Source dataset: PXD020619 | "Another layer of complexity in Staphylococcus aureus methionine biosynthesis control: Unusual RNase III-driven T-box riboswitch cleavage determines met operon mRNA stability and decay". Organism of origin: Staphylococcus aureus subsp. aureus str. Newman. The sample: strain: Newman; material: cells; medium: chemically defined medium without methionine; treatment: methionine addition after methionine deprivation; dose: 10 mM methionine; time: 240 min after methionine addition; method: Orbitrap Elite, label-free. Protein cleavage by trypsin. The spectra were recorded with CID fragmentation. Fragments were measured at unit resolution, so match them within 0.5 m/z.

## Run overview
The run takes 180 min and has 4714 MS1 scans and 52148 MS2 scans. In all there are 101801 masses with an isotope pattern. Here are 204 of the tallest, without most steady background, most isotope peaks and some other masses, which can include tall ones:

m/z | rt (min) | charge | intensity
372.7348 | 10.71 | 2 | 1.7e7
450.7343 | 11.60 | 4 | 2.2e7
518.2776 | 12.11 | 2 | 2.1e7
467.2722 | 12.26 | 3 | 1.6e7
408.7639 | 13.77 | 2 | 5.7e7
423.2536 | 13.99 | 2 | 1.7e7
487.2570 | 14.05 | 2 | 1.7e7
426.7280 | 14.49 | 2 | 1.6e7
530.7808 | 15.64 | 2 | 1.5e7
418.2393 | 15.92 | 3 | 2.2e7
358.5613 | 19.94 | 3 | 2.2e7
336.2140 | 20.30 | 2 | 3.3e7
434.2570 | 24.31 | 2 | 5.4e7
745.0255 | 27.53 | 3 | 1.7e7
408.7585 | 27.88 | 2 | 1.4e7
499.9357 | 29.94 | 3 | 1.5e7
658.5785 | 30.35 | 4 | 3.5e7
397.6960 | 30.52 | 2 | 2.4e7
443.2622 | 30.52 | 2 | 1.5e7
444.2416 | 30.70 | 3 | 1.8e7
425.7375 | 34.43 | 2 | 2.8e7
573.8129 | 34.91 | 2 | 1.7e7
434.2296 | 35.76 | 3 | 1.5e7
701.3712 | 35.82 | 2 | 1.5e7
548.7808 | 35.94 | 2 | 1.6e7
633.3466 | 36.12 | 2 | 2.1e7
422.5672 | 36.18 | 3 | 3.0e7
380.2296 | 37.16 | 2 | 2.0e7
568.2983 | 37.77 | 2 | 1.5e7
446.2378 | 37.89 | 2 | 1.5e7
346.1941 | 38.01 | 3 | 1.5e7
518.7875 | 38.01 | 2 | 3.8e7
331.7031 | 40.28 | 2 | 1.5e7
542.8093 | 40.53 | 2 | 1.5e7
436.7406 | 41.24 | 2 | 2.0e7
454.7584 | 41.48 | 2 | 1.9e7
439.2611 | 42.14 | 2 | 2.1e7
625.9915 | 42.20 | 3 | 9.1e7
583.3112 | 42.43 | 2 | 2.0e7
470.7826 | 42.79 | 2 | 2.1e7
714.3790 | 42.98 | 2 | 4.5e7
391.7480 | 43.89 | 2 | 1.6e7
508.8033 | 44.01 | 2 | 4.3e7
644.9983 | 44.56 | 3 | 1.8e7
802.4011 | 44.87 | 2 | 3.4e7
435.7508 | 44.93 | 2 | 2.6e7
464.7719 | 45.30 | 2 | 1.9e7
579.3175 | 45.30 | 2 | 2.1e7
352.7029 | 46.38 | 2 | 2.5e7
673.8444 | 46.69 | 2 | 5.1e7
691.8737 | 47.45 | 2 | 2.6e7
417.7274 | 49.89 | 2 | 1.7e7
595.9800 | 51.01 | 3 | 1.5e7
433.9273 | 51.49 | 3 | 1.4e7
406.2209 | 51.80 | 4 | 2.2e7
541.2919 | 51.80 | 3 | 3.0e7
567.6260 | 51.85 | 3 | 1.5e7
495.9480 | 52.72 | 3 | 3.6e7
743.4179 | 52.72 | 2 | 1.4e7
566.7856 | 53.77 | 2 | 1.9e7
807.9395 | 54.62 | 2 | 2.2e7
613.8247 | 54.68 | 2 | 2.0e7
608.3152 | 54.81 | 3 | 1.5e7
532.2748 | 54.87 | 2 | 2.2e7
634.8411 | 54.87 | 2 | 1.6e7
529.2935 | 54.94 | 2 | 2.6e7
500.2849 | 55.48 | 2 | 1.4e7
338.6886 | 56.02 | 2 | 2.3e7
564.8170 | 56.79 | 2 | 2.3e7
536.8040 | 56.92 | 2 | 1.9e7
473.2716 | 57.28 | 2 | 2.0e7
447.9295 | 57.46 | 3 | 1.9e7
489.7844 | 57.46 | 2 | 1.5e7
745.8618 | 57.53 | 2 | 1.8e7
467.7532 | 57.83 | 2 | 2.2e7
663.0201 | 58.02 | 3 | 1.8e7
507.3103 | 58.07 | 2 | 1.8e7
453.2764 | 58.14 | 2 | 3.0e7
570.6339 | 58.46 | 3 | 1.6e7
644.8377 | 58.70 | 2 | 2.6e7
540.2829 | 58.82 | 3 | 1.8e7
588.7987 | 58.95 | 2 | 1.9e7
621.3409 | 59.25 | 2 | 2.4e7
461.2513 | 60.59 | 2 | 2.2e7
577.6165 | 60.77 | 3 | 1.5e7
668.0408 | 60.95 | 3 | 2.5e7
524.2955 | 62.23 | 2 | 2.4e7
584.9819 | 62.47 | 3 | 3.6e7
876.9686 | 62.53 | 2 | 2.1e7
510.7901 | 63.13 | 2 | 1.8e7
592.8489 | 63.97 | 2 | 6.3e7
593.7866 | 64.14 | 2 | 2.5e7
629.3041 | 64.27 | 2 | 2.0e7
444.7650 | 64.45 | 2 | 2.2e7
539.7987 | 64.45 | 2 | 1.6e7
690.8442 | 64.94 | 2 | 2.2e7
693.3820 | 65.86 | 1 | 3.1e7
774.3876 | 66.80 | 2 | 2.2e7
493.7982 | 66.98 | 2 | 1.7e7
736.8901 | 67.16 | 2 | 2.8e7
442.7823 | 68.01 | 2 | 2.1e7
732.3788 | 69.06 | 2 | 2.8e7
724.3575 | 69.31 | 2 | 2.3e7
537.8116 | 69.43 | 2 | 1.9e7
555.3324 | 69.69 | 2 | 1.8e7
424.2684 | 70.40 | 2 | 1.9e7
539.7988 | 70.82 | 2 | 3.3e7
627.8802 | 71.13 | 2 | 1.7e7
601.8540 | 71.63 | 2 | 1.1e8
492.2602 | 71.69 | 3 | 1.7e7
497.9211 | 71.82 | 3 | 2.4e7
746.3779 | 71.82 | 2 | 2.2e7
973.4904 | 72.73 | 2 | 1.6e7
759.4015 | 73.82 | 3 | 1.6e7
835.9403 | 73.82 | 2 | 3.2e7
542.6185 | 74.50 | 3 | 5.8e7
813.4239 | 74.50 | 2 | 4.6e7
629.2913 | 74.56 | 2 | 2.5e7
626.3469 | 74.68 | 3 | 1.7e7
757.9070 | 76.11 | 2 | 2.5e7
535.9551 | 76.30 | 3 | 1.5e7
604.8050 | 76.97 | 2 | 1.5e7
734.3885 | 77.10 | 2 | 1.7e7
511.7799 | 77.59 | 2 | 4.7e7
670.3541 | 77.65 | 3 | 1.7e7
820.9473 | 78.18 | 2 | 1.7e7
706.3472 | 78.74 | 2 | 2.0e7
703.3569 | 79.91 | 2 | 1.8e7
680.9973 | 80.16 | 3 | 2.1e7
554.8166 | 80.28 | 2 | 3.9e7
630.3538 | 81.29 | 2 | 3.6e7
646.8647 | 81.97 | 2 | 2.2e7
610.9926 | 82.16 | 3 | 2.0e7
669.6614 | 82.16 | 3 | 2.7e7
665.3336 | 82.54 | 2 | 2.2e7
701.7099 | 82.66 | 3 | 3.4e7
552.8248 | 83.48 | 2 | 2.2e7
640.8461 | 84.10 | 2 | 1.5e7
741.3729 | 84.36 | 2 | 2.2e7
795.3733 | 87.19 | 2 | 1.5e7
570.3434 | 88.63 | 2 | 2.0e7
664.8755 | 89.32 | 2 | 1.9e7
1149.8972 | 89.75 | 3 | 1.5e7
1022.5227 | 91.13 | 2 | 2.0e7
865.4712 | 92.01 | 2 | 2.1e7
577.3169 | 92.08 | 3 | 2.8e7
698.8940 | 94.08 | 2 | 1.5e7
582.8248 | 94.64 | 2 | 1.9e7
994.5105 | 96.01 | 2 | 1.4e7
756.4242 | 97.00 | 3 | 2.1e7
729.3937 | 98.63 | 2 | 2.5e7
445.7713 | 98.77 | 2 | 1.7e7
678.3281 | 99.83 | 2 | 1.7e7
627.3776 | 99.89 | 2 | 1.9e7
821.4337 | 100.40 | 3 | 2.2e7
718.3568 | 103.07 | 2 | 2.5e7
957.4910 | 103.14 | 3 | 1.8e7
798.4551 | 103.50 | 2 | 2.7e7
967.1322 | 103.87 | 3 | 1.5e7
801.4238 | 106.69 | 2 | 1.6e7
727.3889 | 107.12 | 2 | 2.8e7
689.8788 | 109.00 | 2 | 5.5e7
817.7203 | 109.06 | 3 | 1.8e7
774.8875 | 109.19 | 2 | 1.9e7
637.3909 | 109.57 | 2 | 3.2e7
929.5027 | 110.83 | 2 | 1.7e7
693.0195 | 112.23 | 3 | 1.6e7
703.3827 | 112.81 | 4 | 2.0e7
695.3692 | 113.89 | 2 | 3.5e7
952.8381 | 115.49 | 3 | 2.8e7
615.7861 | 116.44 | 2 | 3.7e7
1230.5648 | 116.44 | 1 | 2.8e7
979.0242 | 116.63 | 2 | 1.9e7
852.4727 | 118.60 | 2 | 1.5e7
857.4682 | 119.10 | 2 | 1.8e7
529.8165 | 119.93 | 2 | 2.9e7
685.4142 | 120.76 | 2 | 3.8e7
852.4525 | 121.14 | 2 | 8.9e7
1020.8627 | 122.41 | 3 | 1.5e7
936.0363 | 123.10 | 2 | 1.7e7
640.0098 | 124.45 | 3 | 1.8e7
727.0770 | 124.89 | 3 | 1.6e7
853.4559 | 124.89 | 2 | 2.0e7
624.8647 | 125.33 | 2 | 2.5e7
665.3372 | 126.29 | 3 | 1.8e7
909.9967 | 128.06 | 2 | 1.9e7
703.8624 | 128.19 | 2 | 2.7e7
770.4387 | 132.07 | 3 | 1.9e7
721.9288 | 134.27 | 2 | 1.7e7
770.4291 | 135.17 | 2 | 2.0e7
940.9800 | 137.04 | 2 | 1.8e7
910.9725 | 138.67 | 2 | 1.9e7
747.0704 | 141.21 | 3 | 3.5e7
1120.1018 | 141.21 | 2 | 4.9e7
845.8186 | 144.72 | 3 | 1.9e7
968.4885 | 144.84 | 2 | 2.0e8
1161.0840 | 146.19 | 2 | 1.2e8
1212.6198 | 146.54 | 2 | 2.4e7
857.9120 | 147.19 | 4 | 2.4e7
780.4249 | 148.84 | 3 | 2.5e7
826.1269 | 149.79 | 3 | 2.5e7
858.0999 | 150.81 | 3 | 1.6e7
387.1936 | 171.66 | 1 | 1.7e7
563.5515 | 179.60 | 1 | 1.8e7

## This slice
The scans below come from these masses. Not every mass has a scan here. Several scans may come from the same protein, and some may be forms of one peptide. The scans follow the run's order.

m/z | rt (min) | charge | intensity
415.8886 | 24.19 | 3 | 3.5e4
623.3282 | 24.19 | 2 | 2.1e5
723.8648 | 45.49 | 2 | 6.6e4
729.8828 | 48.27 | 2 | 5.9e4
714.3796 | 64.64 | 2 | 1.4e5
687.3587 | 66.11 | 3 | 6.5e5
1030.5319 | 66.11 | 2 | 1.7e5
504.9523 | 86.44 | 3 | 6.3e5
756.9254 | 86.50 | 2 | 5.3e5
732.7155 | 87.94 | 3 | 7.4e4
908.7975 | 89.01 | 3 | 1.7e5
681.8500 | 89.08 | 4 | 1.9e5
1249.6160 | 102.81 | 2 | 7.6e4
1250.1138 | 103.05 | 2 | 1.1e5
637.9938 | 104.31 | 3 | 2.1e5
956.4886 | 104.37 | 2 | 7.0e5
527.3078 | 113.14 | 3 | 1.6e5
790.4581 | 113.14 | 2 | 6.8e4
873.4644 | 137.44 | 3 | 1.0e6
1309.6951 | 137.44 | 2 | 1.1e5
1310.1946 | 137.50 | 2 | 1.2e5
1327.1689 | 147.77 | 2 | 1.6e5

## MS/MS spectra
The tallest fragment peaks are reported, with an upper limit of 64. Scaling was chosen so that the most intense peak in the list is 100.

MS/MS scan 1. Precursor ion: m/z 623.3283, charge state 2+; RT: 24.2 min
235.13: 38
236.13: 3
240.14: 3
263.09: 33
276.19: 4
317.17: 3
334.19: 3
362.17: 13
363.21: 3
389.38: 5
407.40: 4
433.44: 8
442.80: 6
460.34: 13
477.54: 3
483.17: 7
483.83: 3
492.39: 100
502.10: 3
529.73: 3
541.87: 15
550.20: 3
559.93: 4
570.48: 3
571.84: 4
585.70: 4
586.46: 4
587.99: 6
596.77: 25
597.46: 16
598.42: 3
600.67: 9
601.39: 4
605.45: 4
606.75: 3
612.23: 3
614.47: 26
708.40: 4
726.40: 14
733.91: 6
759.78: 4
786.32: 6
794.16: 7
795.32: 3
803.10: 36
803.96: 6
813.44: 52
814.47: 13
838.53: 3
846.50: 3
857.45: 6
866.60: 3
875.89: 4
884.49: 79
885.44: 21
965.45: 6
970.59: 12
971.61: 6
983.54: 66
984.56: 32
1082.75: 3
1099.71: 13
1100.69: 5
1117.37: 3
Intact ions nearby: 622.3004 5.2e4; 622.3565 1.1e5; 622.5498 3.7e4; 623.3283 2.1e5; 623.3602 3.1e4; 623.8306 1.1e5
Peptide candidates:
* YVVASEHAIEK (0.99)
Protein: Histidinol-phosphate aminotransferase (hisC, A6QF32)
What each peak is:
235.13: 38 a2
236.13: 3 n/a
240.14: 3 n/a
263.09: 33 b2
276.19: 4 y2
317.17: 3 n/a
334.19: 3 a3
362.17: 13 b3
363.21: 3 b3 isotope
389.38: 5 y3
407.40: 4 n/a
433.44: 8 b4
442.80: 6 y8++
460.34: 13 y4
477.54: 3 n/a
483.17: 7 n/a
483.83: 3 n/a
492.39: 100 y9++
502.10: 3 n/a
529.73: 3 n/a
541.87: 15 y10++
550.20: 3 n/a
559.93: 4 n/a
570.48: 3 n/a
571.84: 4 n/a
585.70: 4 n/a
586.46: 4 n/a
587.99: 6 n/a
596.77: 25 n/a
597.46: 16 y5
598.42: 3 y5 isotope
600.67: 9 n/a
601.39: 4 n/a
605.45: 4 n/a
606.75: 3 n/a
612.23: 3 n/a
614.47: 26 prec-H2O++
708.40: 4 y6-H2O
726.40: 14 y6
733.91: 6 n/a
759.78: 4 n/a
786.32: 6 b7
794.16: 7 n/a
795.32: 3 n/a
803.10: 36 n/a
803.96: 6 n/a
813.44: 52 y7
814.47: 13 y7 isotope
838.53: 3 n/a
846.50: 3 n/a
857.45: 6 b8
866.60: 3 y8-H2O
875.89: 4 n/a
884.49: 79 y8
885.44: 21 y8 isotope
965.45: 6 y9-H2O
970.59: 12 b9
971.61: 6 b9 isotope
983.54: 66 y9
984.56: 32 y9 isotope
1082.75: 3 y10
1099.71: 13 b10
1100.69: 5 b10 isotope
1117.37: 3 n/a

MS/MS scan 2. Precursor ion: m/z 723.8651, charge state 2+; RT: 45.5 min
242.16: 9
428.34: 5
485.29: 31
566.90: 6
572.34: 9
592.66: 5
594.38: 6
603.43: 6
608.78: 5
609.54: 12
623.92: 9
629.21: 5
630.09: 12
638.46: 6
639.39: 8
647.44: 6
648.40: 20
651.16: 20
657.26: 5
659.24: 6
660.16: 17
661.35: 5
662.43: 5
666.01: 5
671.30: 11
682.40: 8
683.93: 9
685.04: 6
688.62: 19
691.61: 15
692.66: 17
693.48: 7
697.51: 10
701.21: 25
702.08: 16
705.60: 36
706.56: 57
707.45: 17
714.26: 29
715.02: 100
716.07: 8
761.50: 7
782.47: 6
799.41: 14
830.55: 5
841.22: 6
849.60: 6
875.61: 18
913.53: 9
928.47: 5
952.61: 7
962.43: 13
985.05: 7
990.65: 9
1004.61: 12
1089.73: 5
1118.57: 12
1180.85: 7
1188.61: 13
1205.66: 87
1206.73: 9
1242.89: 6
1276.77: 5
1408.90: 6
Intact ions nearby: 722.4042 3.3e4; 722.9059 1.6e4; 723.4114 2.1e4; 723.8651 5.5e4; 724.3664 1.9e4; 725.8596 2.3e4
Peptide candidates:
* (cam)-LASNENLYGPSPK (0.75)
* other (0.25)
Protein: Histidinol-phosphate aminotransferase (hisC, A6QF32), if the peptide is right
What each peak is:
242.16: 9 b2
428.34: 5 y4
485.29: 31 y5
566.90: 6 n/a
572.34: 9 b5
592.66: 5 n/a
594.38: 6 y11-H2O++
603.43: 6 y11++
608.78: 5 n/a
609.54: 12 n/a
623.92: 9 n/a
629.21: 5 n/a
630.09: 12 y12-H2O++
638.46: 6 n/a
639.39: 8 n/a
647.44: 6 n/a
648.40: 20 y6
651.16: 20 n/a
657.26: 5 n/a
659.24: 6 n/a
660.16: 17 n/a
661.35: 5 n/a
662.43: 5 n/a
666.01: 5 n/a
671.30: 11 n/a
682.40: 8 n/a
683.93: 9 n/a
685.04: 6 n/a
688.62: 19 n/a
691.61: 15 n/a
692.66: 17 n/a
693.48: 7 n/a
697.51: 10 n/a
701.21: 25 n/a
702.08: 16 n/a
705.60: 36 n/a
706.56: 57 n/a
707.45: 17 n/a
714.26: 29 n/a
715.02: 100 prec-H2O++
716.07: 8 n/a
761.50: 7 y7
782.47: 6 b7-NH3
799.41: 14 b7
830.55: 5 n/a
841.22: 6 n/a
849.60: 6 n/a
875.61: 18 y8
913.53: 9 n/a
928.47: 5 n/a
952.61: 7 n/a
962.43: 13 b8
985.05: 7 n/a
990.65: 9 n/a
1004.61: 12 y9
1089.73: 5 n/a
1118.57: 12 y10
1180.85: 7 n/a
1188.61: 13 y11-NH3
1205.66: 87 y11
1206.73: 9 y11 isotope
1242.89: 6 n/a
1276.77: 5 y12
1408.90: 6 n/a

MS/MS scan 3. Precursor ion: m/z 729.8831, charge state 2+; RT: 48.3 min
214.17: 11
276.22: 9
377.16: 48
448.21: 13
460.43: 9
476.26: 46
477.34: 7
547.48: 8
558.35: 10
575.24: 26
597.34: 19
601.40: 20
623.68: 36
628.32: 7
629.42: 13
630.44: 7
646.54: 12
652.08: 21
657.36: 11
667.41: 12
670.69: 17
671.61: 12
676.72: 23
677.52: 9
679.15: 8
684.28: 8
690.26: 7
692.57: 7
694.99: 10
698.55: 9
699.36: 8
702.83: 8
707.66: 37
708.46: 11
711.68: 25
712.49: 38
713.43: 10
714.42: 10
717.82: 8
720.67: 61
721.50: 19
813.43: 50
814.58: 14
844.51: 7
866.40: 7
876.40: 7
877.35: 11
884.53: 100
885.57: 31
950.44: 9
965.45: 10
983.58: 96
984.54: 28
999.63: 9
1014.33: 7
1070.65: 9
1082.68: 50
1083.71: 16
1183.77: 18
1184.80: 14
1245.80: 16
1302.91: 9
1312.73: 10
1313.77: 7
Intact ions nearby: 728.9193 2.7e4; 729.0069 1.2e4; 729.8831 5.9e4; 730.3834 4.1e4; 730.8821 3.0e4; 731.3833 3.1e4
Relative to scan 1, the neutral mass is about 213.11 Da heavier. Shared peaks include scan 1's y2, y4, y5, y7, y8, y9 and y10. Shifted by that mass: that scan's b2 to 476.26 (b4 here), b3 to 575.24 (b5 here), b4 to 646.54 (b6 here), b7 to 999.63 (b9 here), b8 to 1070.65 (b10 here).
Peptide candidates:
* (cam)-VGYVVASEHAIEK (0.85)
* other (0.15)
Protein: Histidinol-phosphate aminotransferase (hisC, A6QF32)
What each peak is:
214.17: 11 b2
276.22: 9 y2
377.16: 48 b3
448.21: 13 a4
460.43: 9 y4
476.26: 46 b4
477.34: 7 b4 isotope
547.48: 8 n/a
558.35: 10 b5-NH3
575.24: 26 b5
597.34: 19 y5
601.40: 20 n/a
623.68: 36 y11++
628.32: 7 b6-H2O
629.42: 13 n/a
630.44: 7 n/a
646.54: 12 b6
652.08: 21 y12++
657.36: 11 n/a
667.41: 12 n/a
670.69: 17 n/a
671.61: 12 n/a
676.72: 23 n/a
677.52: 9 n/a
679.15: 8 n/a
684.28: 8 n/a
690.26: 7 n/a
692.57: 7 n/a
694.99: 10 n/a
698.55: 9 n/a
699.36: 8 n/a
702.83: 8 n/a
707.66: 37 n/a
708.46: 11 n/a
711.68: 25 n/a
712.49: 38 n/a
713.43: 10 n/a
714.42: 10 n/a
717.82: 8 n/a
720.67: 61 prec-H2O++
721.50: 19 n/a
813.43: 50 y7
814.58: 14 y7 isotope
844.51: 7 b8-H2O
866.40: 7 y8-H2O
876.40: 7 n/a
877.35: 11 n/a
884.53: 100 y8
885.57: 31 y8 isotope
950.44: 9 n/a
965.45: 10 n/a
983.58: 96 y9
984.54: 28 y9 isotope
999.63: 9 b9
1014.33: 7 n/a
1070.65: 9 b10
1082.68: 50 y10
1083.71: 16 y10 isotope
1183.77: 18 b11
1184.80: 14 b11 isotope
1245.80: 16 y11
1302.91: 9 n/a
1312.73: 10 b12
1313.77: 7 b12 isotope

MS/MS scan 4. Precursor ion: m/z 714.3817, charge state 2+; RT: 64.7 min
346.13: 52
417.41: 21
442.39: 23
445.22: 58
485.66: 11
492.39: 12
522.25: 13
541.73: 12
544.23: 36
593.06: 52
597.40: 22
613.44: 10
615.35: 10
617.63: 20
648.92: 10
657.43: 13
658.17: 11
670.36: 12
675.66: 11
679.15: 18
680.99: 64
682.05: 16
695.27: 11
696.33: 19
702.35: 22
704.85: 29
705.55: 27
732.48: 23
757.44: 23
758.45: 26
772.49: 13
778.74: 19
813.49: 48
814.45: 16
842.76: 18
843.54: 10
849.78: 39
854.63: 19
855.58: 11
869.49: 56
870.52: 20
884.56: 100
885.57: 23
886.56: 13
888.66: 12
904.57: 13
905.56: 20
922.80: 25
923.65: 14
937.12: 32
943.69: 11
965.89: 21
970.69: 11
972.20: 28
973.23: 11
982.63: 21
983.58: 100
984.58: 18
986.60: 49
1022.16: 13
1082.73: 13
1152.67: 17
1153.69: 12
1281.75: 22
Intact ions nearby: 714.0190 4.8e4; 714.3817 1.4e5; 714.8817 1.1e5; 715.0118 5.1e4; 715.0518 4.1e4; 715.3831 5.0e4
Relative to scan 3, the neutral mass is about 31.00 Da lighter. The peaks in common include that scan's y5, y7, y8, y9 and y10. Moved by the same mass: that scan's b3 to 346.13, b4 to 445.22, b5 to 544.23, b6 to 615.35, b11 to 1152.67.
Peptide candidates:
* (+26)-VGYVVASEHAIEK (0.85)
* other (0.15)
Protein: Histidinol-phosphate aminotransferase (hisC, A6QF32)
What each peak is:
346.13: 52 b3
417.41: 21 a4
442.39: 23 n/a
445.22: 58 b4
485.66: 11 n/a
492.39: 12 y9++
522.25: 13 n/a
541.73: 12 n/a
544.23: 36 b5
593.06: 52 n/a
597.40: 22 y5
613.44: 10 n/a
615.35: 10 b6
617.63: 20 n/a
648.92: 10 n/a
657.43: 13 n/a
658.17: 11 n/a
670.36: 12 n/a
675.66: 11 n/a
679.15: 18 n/a
680.99: 64 n/a
682.05: 16 n/a
695.27: 11 n/a
696.33: 19 n/a
702.35: 22 b7
704.85: 29 n/a
705.55: 27 prec-H2O++
732.48: 23 n/a
757.44: 23 n/a
758.45: 26 n/a
772.49: 13 n/a
778.74: 19 n/a
813.49: 48 y7
814.45: 16 y7 isotope
842.76: 18 n/a
843.54: 10 n/a
849.78: 39 n/a
854.63: 19 n/a
855.58: 11 n/a
869.49: 56 n/a
870.52: 20 n/a
884.56: 100 y8
885.57: 23 y8 isotope
886.56: 13 n/a
888.66: 12 n/a
904.57: 13 n/a
905.56: 20 n/a
922.80: 25 n/a
923.65: 14 n/a
937.12: 32 n/a
943.69: 11 n/a
965.89: 21 n/a
970.69: 11 n/a
972.20: 28 n/a
973.23: 11 n/a
982.63: 21 n/a
983.58: 100 y9
984.58: 18 y9 isotope
986.60: 49 n/a
1022.16: 13 n/a
1082.73: 13 y10
1152.67: 17 b11
1153.69: 12 b11 isotope
1281.75: 22 b12

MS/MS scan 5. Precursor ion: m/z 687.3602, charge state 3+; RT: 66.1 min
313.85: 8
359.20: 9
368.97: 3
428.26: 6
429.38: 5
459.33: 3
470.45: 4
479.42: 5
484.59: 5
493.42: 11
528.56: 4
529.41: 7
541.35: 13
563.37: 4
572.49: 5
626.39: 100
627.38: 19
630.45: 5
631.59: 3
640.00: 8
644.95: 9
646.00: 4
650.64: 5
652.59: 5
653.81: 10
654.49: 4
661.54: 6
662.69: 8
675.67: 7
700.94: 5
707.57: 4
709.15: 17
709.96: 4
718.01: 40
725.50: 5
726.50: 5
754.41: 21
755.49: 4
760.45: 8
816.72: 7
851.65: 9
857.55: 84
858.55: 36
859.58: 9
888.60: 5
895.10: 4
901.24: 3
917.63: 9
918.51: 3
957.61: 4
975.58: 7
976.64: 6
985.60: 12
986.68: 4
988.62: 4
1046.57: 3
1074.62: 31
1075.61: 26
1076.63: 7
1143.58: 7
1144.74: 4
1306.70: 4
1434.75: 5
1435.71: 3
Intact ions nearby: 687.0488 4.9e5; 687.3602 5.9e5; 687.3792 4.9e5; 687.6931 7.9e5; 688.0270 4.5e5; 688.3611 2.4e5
Peptide candidates:
* MKEQLNQLSAYQPGLSPR (0.99)
Protein: Histidinol-phosphate aminotransferase (hisC, A6QF32)
What each peak is:
313.85: 8 y6++
359.20: 9 y3
368.97: 3 n/a
428.26: 6 n/a
429.38: 5 n/a
459.33: 3 y8++
470.45: 4 n/a
479.42: 5 n/a
484.59: 5 n/a
493.42: 11 b8++
528.56: 4 n/a
529.41: 7 n/a
541.35: 13 n/a
563.37: 4 n/a
572.49: 5 b10++
626.39: 100 y6
627.38: 19 y6 isotope
630.45: 5 b5
631.59: 3 n/a
640.00: 8 n/a
644.95: 9 b11-H2O++
646.00: 4 n/a
650.64: 5 n/a
652.59: 5 n/a
653.81: 10 b11++
654.49: 4 n/a
661.54: 6 n/a
662.69: 8 n/a
675.67: 7 n/a
700.94: 5 n/a
707.57: 4 n/a
709.15: 17 b12-H2O++
709.96: 4 n/a
718.01: 40 b12++
725.50: 5 n/a
726.50: 5 n/a
754.41: 21 y7
755.49: 4 y7 isotope
760.45: 8 n/a
816.72: 7 n/a
851.65: 9 b15++
857.55: 84 n/a
858.55: 36 n/a
859.58: 9 n/a
888.60: 5 n/a
895.10: 4 b16++
901.24: 3 y16++
917.63: 9 y8
918.51: 3 y8 isotope
957.61: 4 n/a
975.58: 7 n/a
976.64: 6 n/a
985.60: 12 b8
986.68: 4 b8 isotope
988.62: 4 y9
1046.57: 3 n/a
1074.62: 31 n/a
1075.61: 26 n/a
1076.63: 7 n/a
1143.58: 7 b10
1144.74: 4 b10 isotope
1306.70: 4 b11
1434.75: 5 b12
1435.71: 3 b12 isotope

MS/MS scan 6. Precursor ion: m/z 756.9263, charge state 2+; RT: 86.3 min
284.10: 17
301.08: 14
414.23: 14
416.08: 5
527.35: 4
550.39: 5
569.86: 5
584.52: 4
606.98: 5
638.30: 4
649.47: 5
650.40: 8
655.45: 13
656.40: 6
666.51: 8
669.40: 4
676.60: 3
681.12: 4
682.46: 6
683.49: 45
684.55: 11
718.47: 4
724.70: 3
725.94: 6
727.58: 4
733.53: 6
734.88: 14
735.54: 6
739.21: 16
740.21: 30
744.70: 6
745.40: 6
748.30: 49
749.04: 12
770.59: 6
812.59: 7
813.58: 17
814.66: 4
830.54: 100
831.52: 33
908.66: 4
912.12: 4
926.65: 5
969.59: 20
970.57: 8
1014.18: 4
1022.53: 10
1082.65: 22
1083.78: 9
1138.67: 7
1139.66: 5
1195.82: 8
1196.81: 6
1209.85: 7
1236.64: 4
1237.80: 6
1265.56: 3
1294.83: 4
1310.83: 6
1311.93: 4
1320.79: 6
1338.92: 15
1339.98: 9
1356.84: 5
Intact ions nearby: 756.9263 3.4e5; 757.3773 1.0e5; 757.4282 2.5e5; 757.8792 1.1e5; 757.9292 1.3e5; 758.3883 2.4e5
Peptide candidates:
* WNIIRPPFNVTR (0.99)
Protein: Histidinol-phosphate aminotransferase (hisC, A6QF32)
What each peak is:
284.10: 17 b2-NH3
301.08: 14 b2
414.23: 14 b3
416.08: 5 n/a
527.35: 4 b4
550.39: 5 y9++
569.86: 5 n/a
584.52: 4 n/a
606.98: 5 y10++
638.30: 4 n/a
649.47: 5 n/a
650.40: 8 n/a
655.45: 13 a5
656.40: 6 n/a
666.51: 8 b5-NH3
669.40: 4 n/a
676.60: 3 n/a
681.12: 4 n/a
682.46: 6 n/a
683.49: 45 b5
684.55: 11 b5 isotope
718.47: 4 n/a
724.70: 3 n/a
725.94: 6 n/a
727.58: 4 n/a
733.53: 6 y6
734.88: 14 n/a
735.54: 6 n/a
739.21: 16 n/a
740.21: 30 n/a
744.70: 6 n/a
745.40: 6 n/a
748.30: 49 prec-H2O++
749.04: 12 n/a
770.59: 6 n/a
812.59: 7 y7-H2O
813.58: 17 y7-NH3
814.66: 4 y7-NH3 isotope
830.54: 100 y7
831.52: 33 y7 isotope
908.66: 4 n/a
912.12: 4 n/a
926.65: 5 n/a
969.59: 20 y8-NH3
970.57: 8 y8-NH3 isotope
1014.18: 4 n/a
1022.53: 10 n/a
1082.65: 22 y9-NH3
1083.78: 9 y9-NH3 isotope
1138.67: 7 b9
1139.66: 5 b9 isotope
1195.82: 8 y10-NH3
1196.81: 6 y10-NH3 isotope
1209.85: 7 a10
1236.64: 4 n/a
1237.80: 6 b10
1265.56: 3 n/a
1294.83: 4 n/a
1310.83: 6 a11
1311.93: 4 n/a
1320.79: 6 b11-H2O
1338.92: 15 b11
1339.98: 9 b11 isotope
1356.84: 5 n/a

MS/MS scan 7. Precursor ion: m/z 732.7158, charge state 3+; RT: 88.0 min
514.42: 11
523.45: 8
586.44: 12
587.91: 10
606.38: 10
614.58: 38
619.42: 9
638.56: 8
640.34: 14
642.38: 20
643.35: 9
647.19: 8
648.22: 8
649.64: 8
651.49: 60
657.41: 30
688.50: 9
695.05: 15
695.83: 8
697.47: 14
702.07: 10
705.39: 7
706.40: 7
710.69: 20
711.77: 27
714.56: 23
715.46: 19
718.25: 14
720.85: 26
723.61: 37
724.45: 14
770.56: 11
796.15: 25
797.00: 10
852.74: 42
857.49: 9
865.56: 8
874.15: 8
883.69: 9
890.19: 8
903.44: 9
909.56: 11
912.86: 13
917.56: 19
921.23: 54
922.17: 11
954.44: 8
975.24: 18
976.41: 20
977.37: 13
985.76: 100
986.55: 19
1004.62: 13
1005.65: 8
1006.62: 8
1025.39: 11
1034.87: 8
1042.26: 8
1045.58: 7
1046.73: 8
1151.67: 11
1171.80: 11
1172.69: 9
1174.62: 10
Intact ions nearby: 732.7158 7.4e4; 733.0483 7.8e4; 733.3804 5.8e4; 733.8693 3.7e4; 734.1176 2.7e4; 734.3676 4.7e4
Peptide candidates:
* IIEHLDSTIEQFQSHGLTK (0.99)
Protein: Transcription activator of glutamate synthase operon (gltC, A0A0H3K731)
What each peak is:
514.42: 11 n/a
523.45: 8 y9++
586.44: 12 n/a
587.91: 10 y10++
606.38: 10 b5
614.58: 38 y16+++
619.42: 9 n/a
638.56: 8 n/a
640.34: 14 b11++
642.38: 20 y6
643.35: 9 y6 isotope
647.19: 8 n/a
648.22: 8 n/a
649.64: 8 n/a
651.49: 60 n/a
657.41: 30 n/a
688.50: 9 n/a
695.05: 15 y12++
695.83: 8 n/a
697.47: 14 n/a
702.07: 10 n/a
705.39: 7 n/a
706.40: 7 n/a
710.69: 20 n/a
711.77: 27 n/a
714.56: 23 n/a
715.46: 19 n/a
718.25: 14 n/a
720.85: 26 n/a
723.61: 37 n/a
724.45: 14 n/a
770.56: 11 y7
796.15: 25 y14++
797.00: 10 n/a
852.74: 42 y15++
857.49: 9 n/a
865.56: 8 n/a
874.15: 8 n/a
883.69: 9 n/a
890.19: 8 b15++
903.44: 9 n/a
909.56: 11 b8 or b16-H2O++
912.86: 13 n/a
917.56: 19 y8
921.23: 54 y16++
922.17: 11 n/a
954.44: 8 n/a
975.24: 18 b17++
976.41: 20 n/a
977.37: 13 n/a
985.76: 100 y17++
986.55: 19 n/a
1004.62: 13 n/a
1005.65: 8 n/a
1006.62: 8 n/a
1025.39: 11 n/a
1034.87: 8 n/a
1042.26: 8 y18++
1045.58: 7 y9
1046.73: 8 n/a
1151.67: 11 b10
1171.80: 11 n/a
1172.69: 9 n/a
1174.62: 10 y10

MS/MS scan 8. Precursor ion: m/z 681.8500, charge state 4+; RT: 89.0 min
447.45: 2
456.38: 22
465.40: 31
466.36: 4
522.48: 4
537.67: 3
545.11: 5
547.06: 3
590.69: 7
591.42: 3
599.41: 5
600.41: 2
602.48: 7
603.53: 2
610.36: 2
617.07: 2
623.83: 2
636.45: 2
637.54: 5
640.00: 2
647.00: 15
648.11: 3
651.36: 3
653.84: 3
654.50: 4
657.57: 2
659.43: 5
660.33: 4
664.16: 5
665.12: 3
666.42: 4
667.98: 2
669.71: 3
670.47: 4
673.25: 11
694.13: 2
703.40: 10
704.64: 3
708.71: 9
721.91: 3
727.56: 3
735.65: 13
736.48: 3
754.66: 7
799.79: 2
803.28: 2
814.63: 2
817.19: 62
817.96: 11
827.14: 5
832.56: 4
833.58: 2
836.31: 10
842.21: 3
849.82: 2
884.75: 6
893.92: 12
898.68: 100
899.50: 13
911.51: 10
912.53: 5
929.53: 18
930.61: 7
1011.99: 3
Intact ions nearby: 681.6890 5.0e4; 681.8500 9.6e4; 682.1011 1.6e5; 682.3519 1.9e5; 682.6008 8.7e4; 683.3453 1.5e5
Peptide candidates:
* VKEAISAHLDELYYYPETGSPTLK (0.90)
Protein: Histidinol-phosphate aminotransferase (hisC, A6QF32)
What each peak is:
447.45: 2 n/a
456.38: 22 n/a
465.40: 31 y9++
466.36: 4 n/a
522.48: 4 n/a
537.67: 3 n/a
545.11: 5 n/a
547.06: 3 n/a
590.69: 7 n/a
591.42: 3 n/a
599.41: 5 n/a
600.41: 2 n/a
602.48: 7 y6
603.53: 2 y6 isotope
610.36: 2 n/a
617.07: 2 n/a
623.83: 2 n/a
636.45: 2 n/a
637.54: 5 n/a
640.00: 2 n/a
647.00: 15 n/a
648.11: 3 n/a
651.36: 3 n/a
653.84: 3 n/a
654.50: 4 n/a
657.57: 2 n/a
659.43: 5 n/a
660.33: 4 n/a
664.16: 5 n/a
665.12: 3 n/a
666.42: 4 n/a
667.98: 2 n/a
669.71: 3 n/a
670.47: 4 n/a
673.25: 11 n/a
694.13: 2 n/a
703.40: 10 y7
704.64: 3 n/a
708.71: 9 b18+++
721.91: 3 n/a
727.56: 3 n/a
735.65: 13 b13++
736.48: 3 n/a
754.66: 7 n/a
799.79: 2 n/a
803.28: 2 n/a
814.63: 2 n/a
817.19: 62 b14++
817.96: 11 n/a
827.14: 5 n/a
832.56: 4 y8
833.58: 2 y8 isotope
836.31: 10 b8
842.21: 3 n/a
849.82: 2 n/a
884.75: 6 n/a
893.92: 12 n/a
898.68: 100 b15++
899.50: 13 n/a
911.51: 10 y9-H2O
912.53: 5 n/a
929.53: 18 y9
930.61: 7 y9 isotope
1011.99: 3 n/a

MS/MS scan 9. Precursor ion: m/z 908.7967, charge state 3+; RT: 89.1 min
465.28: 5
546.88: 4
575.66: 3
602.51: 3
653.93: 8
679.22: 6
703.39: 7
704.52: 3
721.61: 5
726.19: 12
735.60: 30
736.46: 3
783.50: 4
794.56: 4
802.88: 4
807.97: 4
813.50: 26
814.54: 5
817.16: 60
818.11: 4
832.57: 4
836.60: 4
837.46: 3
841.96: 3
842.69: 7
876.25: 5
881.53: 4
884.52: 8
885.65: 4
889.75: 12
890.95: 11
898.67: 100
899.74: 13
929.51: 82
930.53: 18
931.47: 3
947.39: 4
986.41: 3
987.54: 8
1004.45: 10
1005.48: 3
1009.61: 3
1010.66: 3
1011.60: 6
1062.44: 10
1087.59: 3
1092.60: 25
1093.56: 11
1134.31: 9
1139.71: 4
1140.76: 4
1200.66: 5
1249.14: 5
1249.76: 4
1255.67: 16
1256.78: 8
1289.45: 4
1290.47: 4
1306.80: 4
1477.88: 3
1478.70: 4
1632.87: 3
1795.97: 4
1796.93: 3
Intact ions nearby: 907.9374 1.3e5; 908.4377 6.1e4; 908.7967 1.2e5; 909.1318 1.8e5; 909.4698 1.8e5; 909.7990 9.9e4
The same neutral mass as scan 8, at another charge and at about the same time. Recurring here: scan 8's b13++, b14++, b15++, y6, y7, y8, y9 and y9++.
Peptide candidates:
* VKEAISAHLDELYYYPETGSPTLK (0.90)
Protein: Histidinol-phosphate aminotransferase (hisC, A6QF32)
What each peak is:
465.28: 5 y9++
546.88: 4 y10++
575.66: 3 n/a
602.51: 3 y6
653.93: 8 b12++
679.22: 6 n/a
703.39: 7 y7
704.52: 3 y7 isotope
721.61: 5 n/a
726.19: 12 n/a
735.60: 30 b13++
736.46: 3 n/a
783.50: 4 n/a
794.56: 4 n/a
802.88: 4 n/a
807.97: 4 n/a
813.50: 26 n/a
814.54: 5 n/a
817.16: 60 b14++
818.11: 4 n/a
832.57: 4 y8
836.60: 4 b8
837.46: 3 n/a
841.96: 3 n/a
842.69: 7 n/a
876.25: 5 n/a
881.53: 4 n/a
884.52: 8 n/a
885.65: 4 n/a
889.75: 12 b15-H2O++
890.95: 11 n/a
898.67: 100 b15++
899.74: 13 n/a
929.51: 82 y9
930.53: 18 y9 isotope
931.47: 3 n/a
947.39: 4 n/a
986.41: 3 n/a
987.54: 8 n/a
1004.45: 10 y17-H2O++
1005.48: 3 n/a
1009.61: 3 n/a
1010.66: 3 n/a
1011.60: 6 b17++
1062.44: 10 b18++
1087.59: 3 n/a
1092.60: 25 y10
1093.56: 11 y10 isotope
1134.31: 9 b20++
1139.71: 4 n/a
1140.76: 4 n/a
1200.66: 5 n/a
1249.14: 5 y22++
1249.76: 4 n/a
1255.67: 16 y11
1256.78: 8 y11 isotope
1289.45: 4 n/a
1290.47: 4 n/a
1306.80: 4 b12
1477.88: 3 n/a
1478.70: 4 n/a
1632.87: 3 b14
1795.97: 4 b15
1796.93: 3 b15 isotope

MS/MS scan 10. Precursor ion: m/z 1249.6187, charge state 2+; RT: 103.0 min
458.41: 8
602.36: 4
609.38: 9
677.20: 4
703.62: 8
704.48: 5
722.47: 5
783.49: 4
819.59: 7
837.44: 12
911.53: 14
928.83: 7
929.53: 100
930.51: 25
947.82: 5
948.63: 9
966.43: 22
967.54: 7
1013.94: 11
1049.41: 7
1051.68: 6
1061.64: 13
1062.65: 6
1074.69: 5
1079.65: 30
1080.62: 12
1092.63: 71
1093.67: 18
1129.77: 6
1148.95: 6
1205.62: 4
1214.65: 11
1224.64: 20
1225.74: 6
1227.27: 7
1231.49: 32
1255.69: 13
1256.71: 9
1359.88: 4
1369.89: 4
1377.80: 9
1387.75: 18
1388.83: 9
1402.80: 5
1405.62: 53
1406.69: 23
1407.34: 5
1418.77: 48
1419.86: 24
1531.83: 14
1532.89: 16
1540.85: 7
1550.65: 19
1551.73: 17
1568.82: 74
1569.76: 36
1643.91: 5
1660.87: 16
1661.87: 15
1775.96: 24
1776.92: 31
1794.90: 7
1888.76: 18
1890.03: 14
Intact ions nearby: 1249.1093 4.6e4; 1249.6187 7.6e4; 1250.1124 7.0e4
Peptide candidates:
* EAISAHLDELYYYPETGSPTLK at M+1 (0.99)
Protein: Histidinol-phosphate aminotransferase (hisC, A6QF32)
What each peak is:
458.41: 8 y4
602.36: 4 y6
609.38: 9 b6
677.20: 4 n/a
703.62: 8 b12++ or y7
704.48: 5 n/a
722.47: 5 b7
783.49: 4 n/a
819.59: 7 b8-H2O
837.44: 12 b8
911.53: 14 y9-H2O
928.83: 7 n/a
929.53: 100 y9
930.51: 25 y9 isotope
947.82: 5 n/a
948.63: 9 b16++ or b9-H2O
966.43: 22 b9
967.54: 7 b9 isotope
1013.94: 11 n/a
1049.41: 7 n/a
1051.68: 6 a10
1061.64: 13 b10-H2O
1062.65: 6 b10-H2O isotope
1074.69: 5 y10-H2O
1079.65: 30 b10
1080.62: 12 b10 isotope
1092.63: 71 y10
1093.67: 18 y10 isotope
1129.77: 6 n/a
1148.95: 6 n/a
1205.62: 4 n/a
1214.65: 11 a11
1224.64: 20 b11-H2O
1225.74: 6 b11-H2O isotope
1227.27: 7 n/a
1231.49: 32 n/a
1255.69: 13 y11
1256.71: 9 y11 isotope
1359.88: 4 n/a
1369.89: 4 n/a
1377.80: 9 n/a
1387.75: 18 b12-H2O
1388.83: 9 b12-H2O isotope
1402.80: 5 n/a
1405.62: 53 b12
1406.69: 23 b12 isotope
1407.34: 5 n/a
1418.77: 48 y12
1419.86: 24 y12 isotope
1531.83: 14 y13
1532.89: 16 y13 isotope
1540.85: 7 a13
1550.65: 19 n/a
1551.73: 17 n/a
1568.82: 74 b13
1569.76: 36 b13 isotope
1643.91: 5 y14-NH3
1660.87: 16 y14
1661.87: 15 y14 isotope
1775.96: 24 y15
1776.92: 31 b15-H2O
1794.90: 7 b15
1888.76: 18 n/a
1890.03: 14 n/a

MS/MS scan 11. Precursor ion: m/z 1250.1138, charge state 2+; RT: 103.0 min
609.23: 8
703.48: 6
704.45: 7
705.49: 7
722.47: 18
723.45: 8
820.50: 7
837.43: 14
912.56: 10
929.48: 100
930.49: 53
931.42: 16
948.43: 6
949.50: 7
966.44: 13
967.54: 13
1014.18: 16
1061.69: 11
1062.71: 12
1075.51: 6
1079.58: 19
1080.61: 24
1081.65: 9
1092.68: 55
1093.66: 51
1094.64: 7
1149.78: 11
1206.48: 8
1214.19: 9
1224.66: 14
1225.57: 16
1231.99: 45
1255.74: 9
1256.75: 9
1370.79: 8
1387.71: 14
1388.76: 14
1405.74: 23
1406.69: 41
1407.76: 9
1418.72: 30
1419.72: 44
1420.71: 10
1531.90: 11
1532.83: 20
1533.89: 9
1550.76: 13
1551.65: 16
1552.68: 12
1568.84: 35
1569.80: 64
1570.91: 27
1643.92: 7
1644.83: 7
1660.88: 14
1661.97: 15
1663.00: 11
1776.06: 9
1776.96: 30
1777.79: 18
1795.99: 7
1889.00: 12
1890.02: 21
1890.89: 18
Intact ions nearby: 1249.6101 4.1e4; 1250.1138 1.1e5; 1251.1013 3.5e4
Peptide candidates:
* EAISAHLDELYYYPETGSPTLK at M+2 (0.90)
Protein: Histidinol-phosphate aminotransferase (hisC, A6QF32)
What each peak is:
609.23: 8 b6
703.48: 6 y7
704.45: 7 b7-H2O
705.49: 7 n/a
722.47: 18 b7
723.45: 8 b7 isotope
820.50: 7 b8-NH3
837.43: 14 b8
912.56: 10 y9-NH3
929.48: 100 y9
930.49: 53 y9 isotope
931.42: 16 n/a
948.43: 6 b9-H2O
949.50: 7 b9-NH3
966.44: 13 b9
967.54: 13 n/a
1014.18: 16 n/a
1061.69: 11 b10-H2O
1062.71: 12 n/a
1075.51: 6 y10-NH3
1079.58: 19 b10
1080.61: 24 n/a
1081.65: 9 n/a
1092.68: 55 y10
1093.66: 51 n/a
1094.64: 7 n/a
1149.78: 11 n/a
1206.48: 8 n/a
1214.19: 9 n/a
1224.66: 14 b11-H2O
1225.57: 16 n/a
1231.99: 45 n/a
1255.74: 9 y11
1256.75: 9 y11 isotope
1370.79: 8 n/a
1387.71: 14 b12-H2O
1388.76: 14 b12-H2O isotope
1405.74: 23 b12
1406.69: 41 n/a
1407.76: 9 n/a
1418.72: 30 y12
1419.72: 44 n/a
1420.71: 10 n/a
1531.90: 11 y13
1532.83: 20 n/a
1533.89: 9 n/a
1550.76: 13 b13-H2O
1551.65: 16 n/a
1552.68: 12 n/a
1568.84: 35 b13
1569.80: 64 n/a
1570.91: 27 n/a
1643.92: 7 y14-NH3
1644.83: 7 y14-NH3 isotope
1660.88: 14 y14
1661.97: 15 y14 isotope
1663.00: 11 n/a
1776.06: 9 n/a
1776.96: 30 b15-H2O
1777.79: 18 b15-H2O isotope
1795.99: 7 n/a
1889.00: 12 y16
1890.02: 21 n/a
1890.89: 18 n/a

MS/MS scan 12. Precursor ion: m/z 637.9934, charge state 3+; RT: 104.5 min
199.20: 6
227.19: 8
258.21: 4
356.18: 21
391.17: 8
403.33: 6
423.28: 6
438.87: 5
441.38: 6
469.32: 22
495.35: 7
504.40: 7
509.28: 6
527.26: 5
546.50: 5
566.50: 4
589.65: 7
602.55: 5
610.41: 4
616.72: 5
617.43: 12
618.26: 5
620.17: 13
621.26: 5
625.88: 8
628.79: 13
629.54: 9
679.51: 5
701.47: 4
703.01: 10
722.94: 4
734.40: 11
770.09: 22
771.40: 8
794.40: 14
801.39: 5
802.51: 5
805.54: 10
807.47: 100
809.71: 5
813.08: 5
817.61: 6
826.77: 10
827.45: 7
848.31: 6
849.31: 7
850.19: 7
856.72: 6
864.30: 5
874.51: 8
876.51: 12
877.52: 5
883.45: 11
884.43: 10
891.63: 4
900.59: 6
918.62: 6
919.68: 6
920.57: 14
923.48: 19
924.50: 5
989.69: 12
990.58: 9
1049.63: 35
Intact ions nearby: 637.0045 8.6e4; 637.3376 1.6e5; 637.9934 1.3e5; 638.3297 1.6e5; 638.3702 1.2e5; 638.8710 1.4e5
Peptide candidates:
* ISEYAAVAALEDQQYLK (0.99)
Protein: Histidinol-phosphate aminotransferase (hisC, A6QF32)
What each peak is:
199.20: 6 n/a
227.19: 8 n/a
258.21: 4 n/a
356.18: 21 n/a
391.17: 8 n/a
403.33: 6 b8++
423.28: 6 y3
438.87: 5 b9++
441.38: 6 n/a
469.32: 22 n/a
495.35: 7 b10++
504.40: 7 n/a
509.28: 6 n/a
527.26: 5 n/a
546.50: 5 n/a
566.50: 4 n/a
589.65: 7 n/a
602.55: 5 n/a
610.41: 4 n/a
616.72: 5 n/a
617.43: 12 b12++ or b6-H2O
618.26: 5 n/a
620.17: 13 n/a
621.26: 5 n/a
625.88: 8 n/a
628.79: 13 n/a
629.54: 9 n/a
679.51: 5 y5
701.47: 4 n/a
703.01: 10 n/a
722.94: 4 n/a
734.40: 11 b7
770.09: 22 n/a
771.40: 8 n/a
794.40: 14 y6
801.39: 5 n/a
802.51: 5 n/a
805.54: 10 b8
807.47: 100 n/a
809.71: 5 n/a
813.08: 5 n/a
817.61: 6 n/a
826.77: 10 b15++
827.45: 7 n/a
848.31: 6 n/a
849.31: 7 n/a
850.19: 7 n/a
856.72: 6 y15++
864.30: 5 n/a
874.51: 8 b16-H2O++
876.51: 12 b9
877.52: 5 b9 isotope
883.45: 11 b16++
884.43: 10 n/a
891.63: 4 n/a
900.59: 6 n/a
918.62: 6 n/a
919.68: 6 n/a
920.57: 14 n/a
923.48: 19 y7
924.50: 5 y7 isotope
989.69: 12 b10
990.58: 9 b10 isotope
1049.63: 35 n/a

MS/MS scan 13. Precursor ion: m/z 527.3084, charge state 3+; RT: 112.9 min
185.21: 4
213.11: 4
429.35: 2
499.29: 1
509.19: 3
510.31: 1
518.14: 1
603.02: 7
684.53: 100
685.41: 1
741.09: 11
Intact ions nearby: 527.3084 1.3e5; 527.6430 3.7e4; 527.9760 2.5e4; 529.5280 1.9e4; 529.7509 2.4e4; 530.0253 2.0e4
Peptide candidates:
* VLYFAEIKDILQK (0.90)
Protein: Molybdopterin synthase sulfur carrier subunit (moaD, Q7A441)
What each peak is:
185.21: 4 a2
213.11: 4 b2
429.35: 2 y7++
499.29: 1 n/a
509.19: 3 n/a
510.31: 1 n/a
518.14: 1 n/a
603.02: 7 y10++
684.53: 100 y11++
685.41: 1 n/a
741.09: 11 y12++

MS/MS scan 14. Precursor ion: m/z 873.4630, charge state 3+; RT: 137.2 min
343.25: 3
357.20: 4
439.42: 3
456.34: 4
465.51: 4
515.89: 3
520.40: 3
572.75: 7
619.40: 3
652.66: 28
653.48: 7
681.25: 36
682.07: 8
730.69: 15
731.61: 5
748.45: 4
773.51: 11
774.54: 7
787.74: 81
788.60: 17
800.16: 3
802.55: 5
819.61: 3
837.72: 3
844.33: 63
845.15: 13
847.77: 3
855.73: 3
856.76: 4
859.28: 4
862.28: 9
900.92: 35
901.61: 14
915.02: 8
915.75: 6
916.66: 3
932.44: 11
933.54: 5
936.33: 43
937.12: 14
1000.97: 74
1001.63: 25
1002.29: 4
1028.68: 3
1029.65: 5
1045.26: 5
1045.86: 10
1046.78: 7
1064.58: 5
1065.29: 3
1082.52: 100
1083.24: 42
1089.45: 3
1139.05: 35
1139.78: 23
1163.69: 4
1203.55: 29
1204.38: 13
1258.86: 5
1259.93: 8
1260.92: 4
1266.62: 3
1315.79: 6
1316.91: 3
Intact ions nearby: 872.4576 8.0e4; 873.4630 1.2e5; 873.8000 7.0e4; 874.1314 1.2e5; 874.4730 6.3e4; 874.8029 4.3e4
Peptide candidates:
* VNELYEALLNVGC(cam)ITRPFPTGVR (0.99)
Protein: Histidinol-phosphate aminotransferase (hisC, A6QF32)
What each peak is:
343.25: 3 b3
357.20: 4 n/a
439.42: 3 n/a
456.34: 4 b4
465.51: 4 y8++
515.89: 3 y9++
520.40: 3 n/a
572.75: 7 n/a
619.40: 3 b5
652.66: 28 y11++
653.48: 7 n/a
681.25: 36 y12++
682.07: 8 n/a
730.69: 15 y13++
731.61: 5 n/a
748.45: 4 b6
773.51: 11 y7
774.54: 7 y7 isotope
787.74: 81 y14++
788.60: 17 n/a
800.16: 3 n/a
802.55: 5 n/a
819.61: 3 b7
837.72: 3 n/a
844.33: 63 y15++
845.15: 13 n/a
847.77: 3 n/a
855.73: 3 n/a
856.76: 4 n/a
859.28: 4 n/a
862.28: 9 n/a
900.92: 35 y16++
901.61: 14 n/a
915.02: 8 n/a
915.75: 6 n/a
916.66: 3 n/a
932.44: 11 b8
933.54: 5 b8 isotope
936.33: 43 y17++
937.12: 14 n/a
1000.97: 74 y18++
1001.63: 25 n/a
1002.29: 4 n/a
1028.68: 3 b9-NH3
1029.65: 5 n/a
1045.26: 5 n/a
1045.86: 10 b18++
1046.78: 7 n/a
1064.58: 5 n/a
1065.29: 3 n/a
1082.52: 100 y19++
1083.24: 42 n/a
1089.45: 3 n/a
1139.05: 35 y20++
1139.78: 23 n/a
1163.69: 4 n/a
1203.55: 29 y21++
1204.38: 13 n/a
1258.86: 5 b11
1259.93: 8 y22++
1260.92: 4 n/a
1266.62: 3 n/a
1315.79: 6 b12
1316.91: 3 b12 isotope

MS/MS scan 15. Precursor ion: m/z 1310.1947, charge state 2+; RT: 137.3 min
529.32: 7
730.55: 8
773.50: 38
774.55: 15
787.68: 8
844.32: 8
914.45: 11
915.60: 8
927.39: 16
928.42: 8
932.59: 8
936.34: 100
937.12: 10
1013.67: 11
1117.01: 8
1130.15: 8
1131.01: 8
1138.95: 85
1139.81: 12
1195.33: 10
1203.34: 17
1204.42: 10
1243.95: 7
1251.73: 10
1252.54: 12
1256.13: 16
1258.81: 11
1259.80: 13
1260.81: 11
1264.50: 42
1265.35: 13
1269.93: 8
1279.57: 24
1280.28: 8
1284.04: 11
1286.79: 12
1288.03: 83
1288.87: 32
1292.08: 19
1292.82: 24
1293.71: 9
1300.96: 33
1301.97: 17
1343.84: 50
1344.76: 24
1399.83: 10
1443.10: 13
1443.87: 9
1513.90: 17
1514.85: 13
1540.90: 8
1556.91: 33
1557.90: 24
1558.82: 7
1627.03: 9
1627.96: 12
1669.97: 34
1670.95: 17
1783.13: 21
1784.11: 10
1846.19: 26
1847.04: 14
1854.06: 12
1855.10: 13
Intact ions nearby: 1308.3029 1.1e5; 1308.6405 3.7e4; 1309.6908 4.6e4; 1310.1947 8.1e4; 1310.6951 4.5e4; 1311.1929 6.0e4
Peptide candidates:
* VNELYEALLNVGC(cam)ITRPFPTGVR at M+1 (0.80)
* VNELYEALLN(deam)VGC(cam)ITRPFPTGVR (0.05)
Protein: Histidinol-phosphate aminotransferase (hisC, A6QF32)
What each peak is (first sequence):
529.32: 7 y5
730.55: 8 n/a
773.50: 38 y7
774.55: 15 y7 isotope
787.68: 8 y14++
844.32: 8 n/a
914.45: 11 b8-H2O
915.60: 8 n/a
927.39: 16 n/a
928.42: 8 n/a
932.59: 8 b8
936.34: 100 y17++
937.12: 10 n/a
1013.67: 11 n/a
1117.01: 8 n/a
1130.15: 8 n/a
1131.01: 8 n/a
1138.95: 85 y20++
1139.81: 12 n/a
1195.33: 10 n/a
1203.34: 17 y21++
1204.42: 10 n/a
1243.95: 7 n/a
1251.73: 10 n/a
1252.54: 12 n/a
1256.13: 16 n/a
1258.81: 11 b11
1259.80: 13 n/a
1260.81: 11 n/a
1264.50: 42 n/a
1265.35: 13 n/a
1269.93: 8 n/a
1279.57: 24 n/a
1280.28: 8 n/a
1284.04: 11 n/a
1286.79: 12 n/a
1288.03: 83 n/a
1288.87: 32 n/a
1292.08: 19 n/a
1292.82: 24 n/a
1293.71: 9 n/a
1300.96: 33 prec-H2O++
1301.97: 17 n/a
1343.84: 50 n/a
1344.76: 24 n/a
1399.83: 10 n/a
1443.10: 13 n/a
1443.87: 9 n/a
1513.90: 17 n/a
1514.85: 13 n/a
1540.90: 8 n/a
1556.91: 33 n/a
1557.90: 24 n/a
1558.82: 7 n/a
1627.03: 9 n/a
1627.96: 12 n/a
1669.97: 34 n/a
1670.95: 17 n/a
1783.13: 21 n/a
1784.11: 10 n/a
1846.19: 26 b16
1847.04: 14 b16 isotope
1854.06: 12 y17-NH3
1855.10: 13 y17-NH3 isotope

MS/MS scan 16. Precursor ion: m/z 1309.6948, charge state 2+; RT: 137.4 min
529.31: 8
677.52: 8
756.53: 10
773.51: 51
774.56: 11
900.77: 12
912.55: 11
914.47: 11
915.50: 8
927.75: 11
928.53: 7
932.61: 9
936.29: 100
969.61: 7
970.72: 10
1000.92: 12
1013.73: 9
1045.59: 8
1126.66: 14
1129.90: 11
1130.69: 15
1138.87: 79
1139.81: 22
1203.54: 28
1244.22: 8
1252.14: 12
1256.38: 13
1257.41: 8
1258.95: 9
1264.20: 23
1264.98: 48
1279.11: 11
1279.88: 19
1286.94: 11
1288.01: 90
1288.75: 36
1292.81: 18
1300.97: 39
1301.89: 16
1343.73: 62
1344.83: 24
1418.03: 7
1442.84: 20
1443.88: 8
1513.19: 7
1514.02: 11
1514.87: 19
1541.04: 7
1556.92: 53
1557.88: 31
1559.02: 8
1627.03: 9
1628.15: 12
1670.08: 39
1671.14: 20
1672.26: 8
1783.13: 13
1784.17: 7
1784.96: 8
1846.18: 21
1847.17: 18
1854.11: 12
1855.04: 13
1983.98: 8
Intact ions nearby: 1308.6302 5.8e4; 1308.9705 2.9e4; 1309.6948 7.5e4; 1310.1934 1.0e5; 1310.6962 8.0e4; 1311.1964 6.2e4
Same neutral mass as scan 14, at another charge and at about the same time. Shared peaks include scan 14's b8, y7, y16++, y17++, y18++ and y20++.
Peptide candidates:
* VNELYEALLNVGC(cam)ITRPFPTGVR (0.90)
Protein: Histidinol-phosphate aminotransferase (hisC, A6QF32)
What each peak is:
529.31: 8 y5
677.52: 8 n/a
756.53: 10 y7-NH3
773.51: 51 y7
774.56: 11 y7 isotope
900.77: 12 y16++
912.55: 11 y8-NH3
914.47: 11 b8-H2O
915.50: 8 n/a
927.75: 11 n/a
928.53: 7 n/a
932.61: 9 b8
936.29: 100 y17++
969.61: 7 n/a
970.72: 10 n/a
1000.92: 12 y18++
1013.73: 9 n/a
1045.59: 8 b9
1126.66: 14 y10-NH3
1129.90: 11 n/a
1130.69: 15 n/a
1138.87: 79 y20++
1139.81: 22 n/a
1203.54: 28 n/a
1244.22: 8 n/a
1252.14: 12 n/a
1256.38: 13 n/a
1257.41: 8 n/a
1258.95: 9 n/a
1264.20: 23 n/a
1264.98: 48 n/a
1279.11: 11 n/a
1279.88: 19 n/a
1286.94: 11 n/a
1288.01: 90 n/a
1288.75: 36 n/a
1292.81: 18 n/a
1300.97: 39 prec-H2O++
1301.89: 16 n/a
1343.73: 62 y12-NH3
1344.83: 24 y12-NH3 isotope
1418.03: 7 n/a
1442.84: 20 y13-NH3
1443.88: 8 y13-NH3 isotope
1513.19: 7 n/a
1514.02: 11 n/a
1514.87: 19 n/a
1541.04: 7 n/a
1556.92: 53 n/a
1557.88: 31 n/a
1559.02: 8 n/a
1627.03: 9 n/a
1628.15: 12 n/a
1670.08: 39 n/a
1671.14: 20 n/a
1672.26: 8 n/a
1783.13: 13 n/a
1784.17: 7 n/a
1784.96: 8 n/a
1846.18: 21 b16
1847.17: 18 b16 isotope
1854.11: 12 n/a
1855.04: 13 n/a
1983.98: 8 n/a

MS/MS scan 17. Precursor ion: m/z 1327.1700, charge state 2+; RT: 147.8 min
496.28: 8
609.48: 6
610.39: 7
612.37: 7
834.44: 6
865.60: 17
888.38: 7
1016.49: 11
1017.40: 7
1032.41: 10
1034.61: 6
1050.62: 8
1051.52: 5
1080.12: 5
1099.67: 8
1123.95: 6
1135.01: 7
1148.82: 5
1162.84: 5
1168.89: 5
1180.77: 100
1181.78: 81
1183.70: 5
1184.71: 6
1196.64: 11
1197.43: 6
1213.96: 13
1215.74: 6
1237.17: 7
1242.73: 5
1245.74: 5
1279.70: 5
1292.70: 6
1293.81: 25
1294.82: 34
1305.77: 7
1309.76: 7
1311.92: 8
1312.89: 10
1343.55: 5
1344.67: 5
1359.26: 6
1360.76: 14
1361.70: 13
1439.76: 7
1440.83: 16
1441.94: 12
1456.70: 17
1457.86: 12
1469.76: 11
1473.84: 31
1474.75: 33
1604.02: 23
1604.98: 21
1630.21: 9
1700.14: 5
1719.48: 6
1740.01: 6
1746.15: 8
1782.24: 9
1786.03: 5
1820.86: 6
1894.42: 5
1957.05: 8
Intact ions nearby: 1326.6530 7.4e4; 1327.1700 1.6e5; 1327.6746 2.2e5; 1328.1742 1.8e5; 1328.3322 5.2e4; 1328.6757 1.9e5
Peptide candidates:
* (cam)-FYQLPQSEYFLPSQTNFIFVK (0.40)
* other (0.60)
Protein: Histidinol-phosphate aminotransferase (hisC, A6QF32), if the peptide is right
What each peak is:
496.28: 8 b3
609.48: 6 b4
610.39: 7 n/a
612.37: 7 n/a
834.44: 6 b6
865.60: 17 n/a
888.38: 7 n/a
1016.49: 11 n/a
1017.40: 7 n/a
1032.41: 10 n/a
1034.61: 6 n/a
1050.62: 8 b8
1051.52: 5 b8 isotope
1080.12: 5 n/a
1099.67: 8 n/a
1123.95: 6 n/a
1135.01: 7 n/a
1148.82: 5 n/a
1162.84: 5 y10-H2O
1168.89: 5 n/a
1180.77: 100 y10
1181.78: 81 y10 isotope
1183.70: 5 n/a
1184.71: 6 n/a
1196.64: 11 b9-NH3
1197.43: 6 n/a
1213.96: 13 n/a
1215.74: 6 n/a
1237.17: 7 n/a
1242.73: 5 n/a
1245.74: 5 n/a
1279.70: 5 n/a
1292.70: 6 n/a
1293.81: 25 y11
1294.82: 34 n/a
1305.77: 7 n/a
1309.76: 7 n/a
1311.92: 8 n/a
1312.89: 10 n/a
1343.55: 5 n/a
1344.67: 5 n/a
1359.26: 6 n/a
1360.76: 14 b10
1361.70: 13 b10 isotope
1439.76: 7 n/a
1440.83: 16 y12
1441.94: 12 y12 isotope
1456.70: 17 b11-NH3
1457.86: 12 b11-NH3 isotope
1469.76: 11 n/a
1473.84: 31 b11
1474.75: 33 b11 isotope
1604.02: 23 y13
1604.98: 21 y13 isotope
1630.21: 9 n/a
1700.14: 5 n/a
1719.48: 6 n/a
1740.01: 6 n/a
1746.15: 8 n/a
1782.24: 9 n/a
1786.03: 5 b14
1820.86: 6 n/a
1894.42: 5 n/a
1957.05: 8 n/a

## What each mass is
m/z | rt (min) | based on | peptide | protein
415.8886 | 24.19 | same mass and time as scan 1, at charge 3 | YVVASEHAIEK | hisC
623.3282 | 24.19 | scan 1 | YVVASEHAIEK | hisC
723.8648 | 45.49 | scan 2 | (cam)-LASNENLYGPSPK (uncertain) | hisC, if the peptide is right
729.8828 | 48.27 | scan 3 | (cam)-VGYVVASEHAIEK | hisC
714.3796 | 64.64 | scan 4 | (+26)-VGYVVASEHAIEK | hisC
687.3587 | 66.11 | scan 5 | MKEQLNQLSAYQPGLSPR | hisC
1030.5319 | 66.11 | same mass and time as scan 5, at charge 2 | MKEQLNQLSAYQPGLSPR | hisC
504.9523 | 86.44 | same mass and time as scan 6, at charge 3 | WNIIRPPFNVTR | hisC
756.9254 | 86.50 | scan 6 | WNIIRPPFNVTR | hisC
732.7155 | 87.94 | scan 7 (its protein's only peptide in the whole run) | IIEHLDSTIEQFQSHGLTK | gltC (rests on one peptide)
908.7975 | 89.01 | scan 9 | VKEAISAHLDELYYYPETGSPTLK | hisC
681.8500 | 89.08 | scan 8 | VKEAISAHLDELYYYPETGSPTLK | hisC
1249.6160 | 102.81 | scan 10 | EAISAHLDELYYYPETGSPTLK at M+1 | hisC
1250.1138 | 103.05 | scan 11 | EAISAHLDELYYYPETGSPTLK at M+2 | hisC
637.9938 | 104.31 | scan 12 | ISEYAAVAALEDQQYLK | hisC
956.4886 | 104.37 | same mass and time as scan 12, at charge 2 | ISEYAAVAALEDQQYLK | hisC
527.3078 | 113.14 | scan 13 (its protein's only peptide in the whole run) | VLYFAEIKDILQK | moaD (rests on one peptide)
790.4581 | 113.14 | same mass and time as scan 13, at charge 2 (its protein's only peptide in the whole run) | VLYFAEIKDILQK | moaD (rests on one peptide)
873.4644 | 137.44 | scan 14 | VNELYEALLNVGC(cam)ITRPFPTGVR | hisC
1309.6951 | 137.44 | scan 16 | VNELYEALLNVGC(cam)ITRPFPTGVR | hisC
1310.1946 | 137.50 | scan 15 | VNELYEALLNVGC(cam)ITRPFPTGVR at M+1 (uncertain) | hisC
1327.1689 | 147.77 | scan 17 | (cam)-FYQLPQSEYFLPSQTNFIFVK (only a guess) | hisC, if the peptide is right

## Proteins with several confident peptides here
- Scans 1, 3, 4, 5, 6, 8, 9, 10, 11, 12, 14, 15 and 16: 8 peptides of Histidinol-phosphate aminotransferase (hisC, A6QF32). These scans cover residues 1-18, 46-69, 230-271 and 308-330 of its 352 residues. Scans 2 and 17 may belong here too.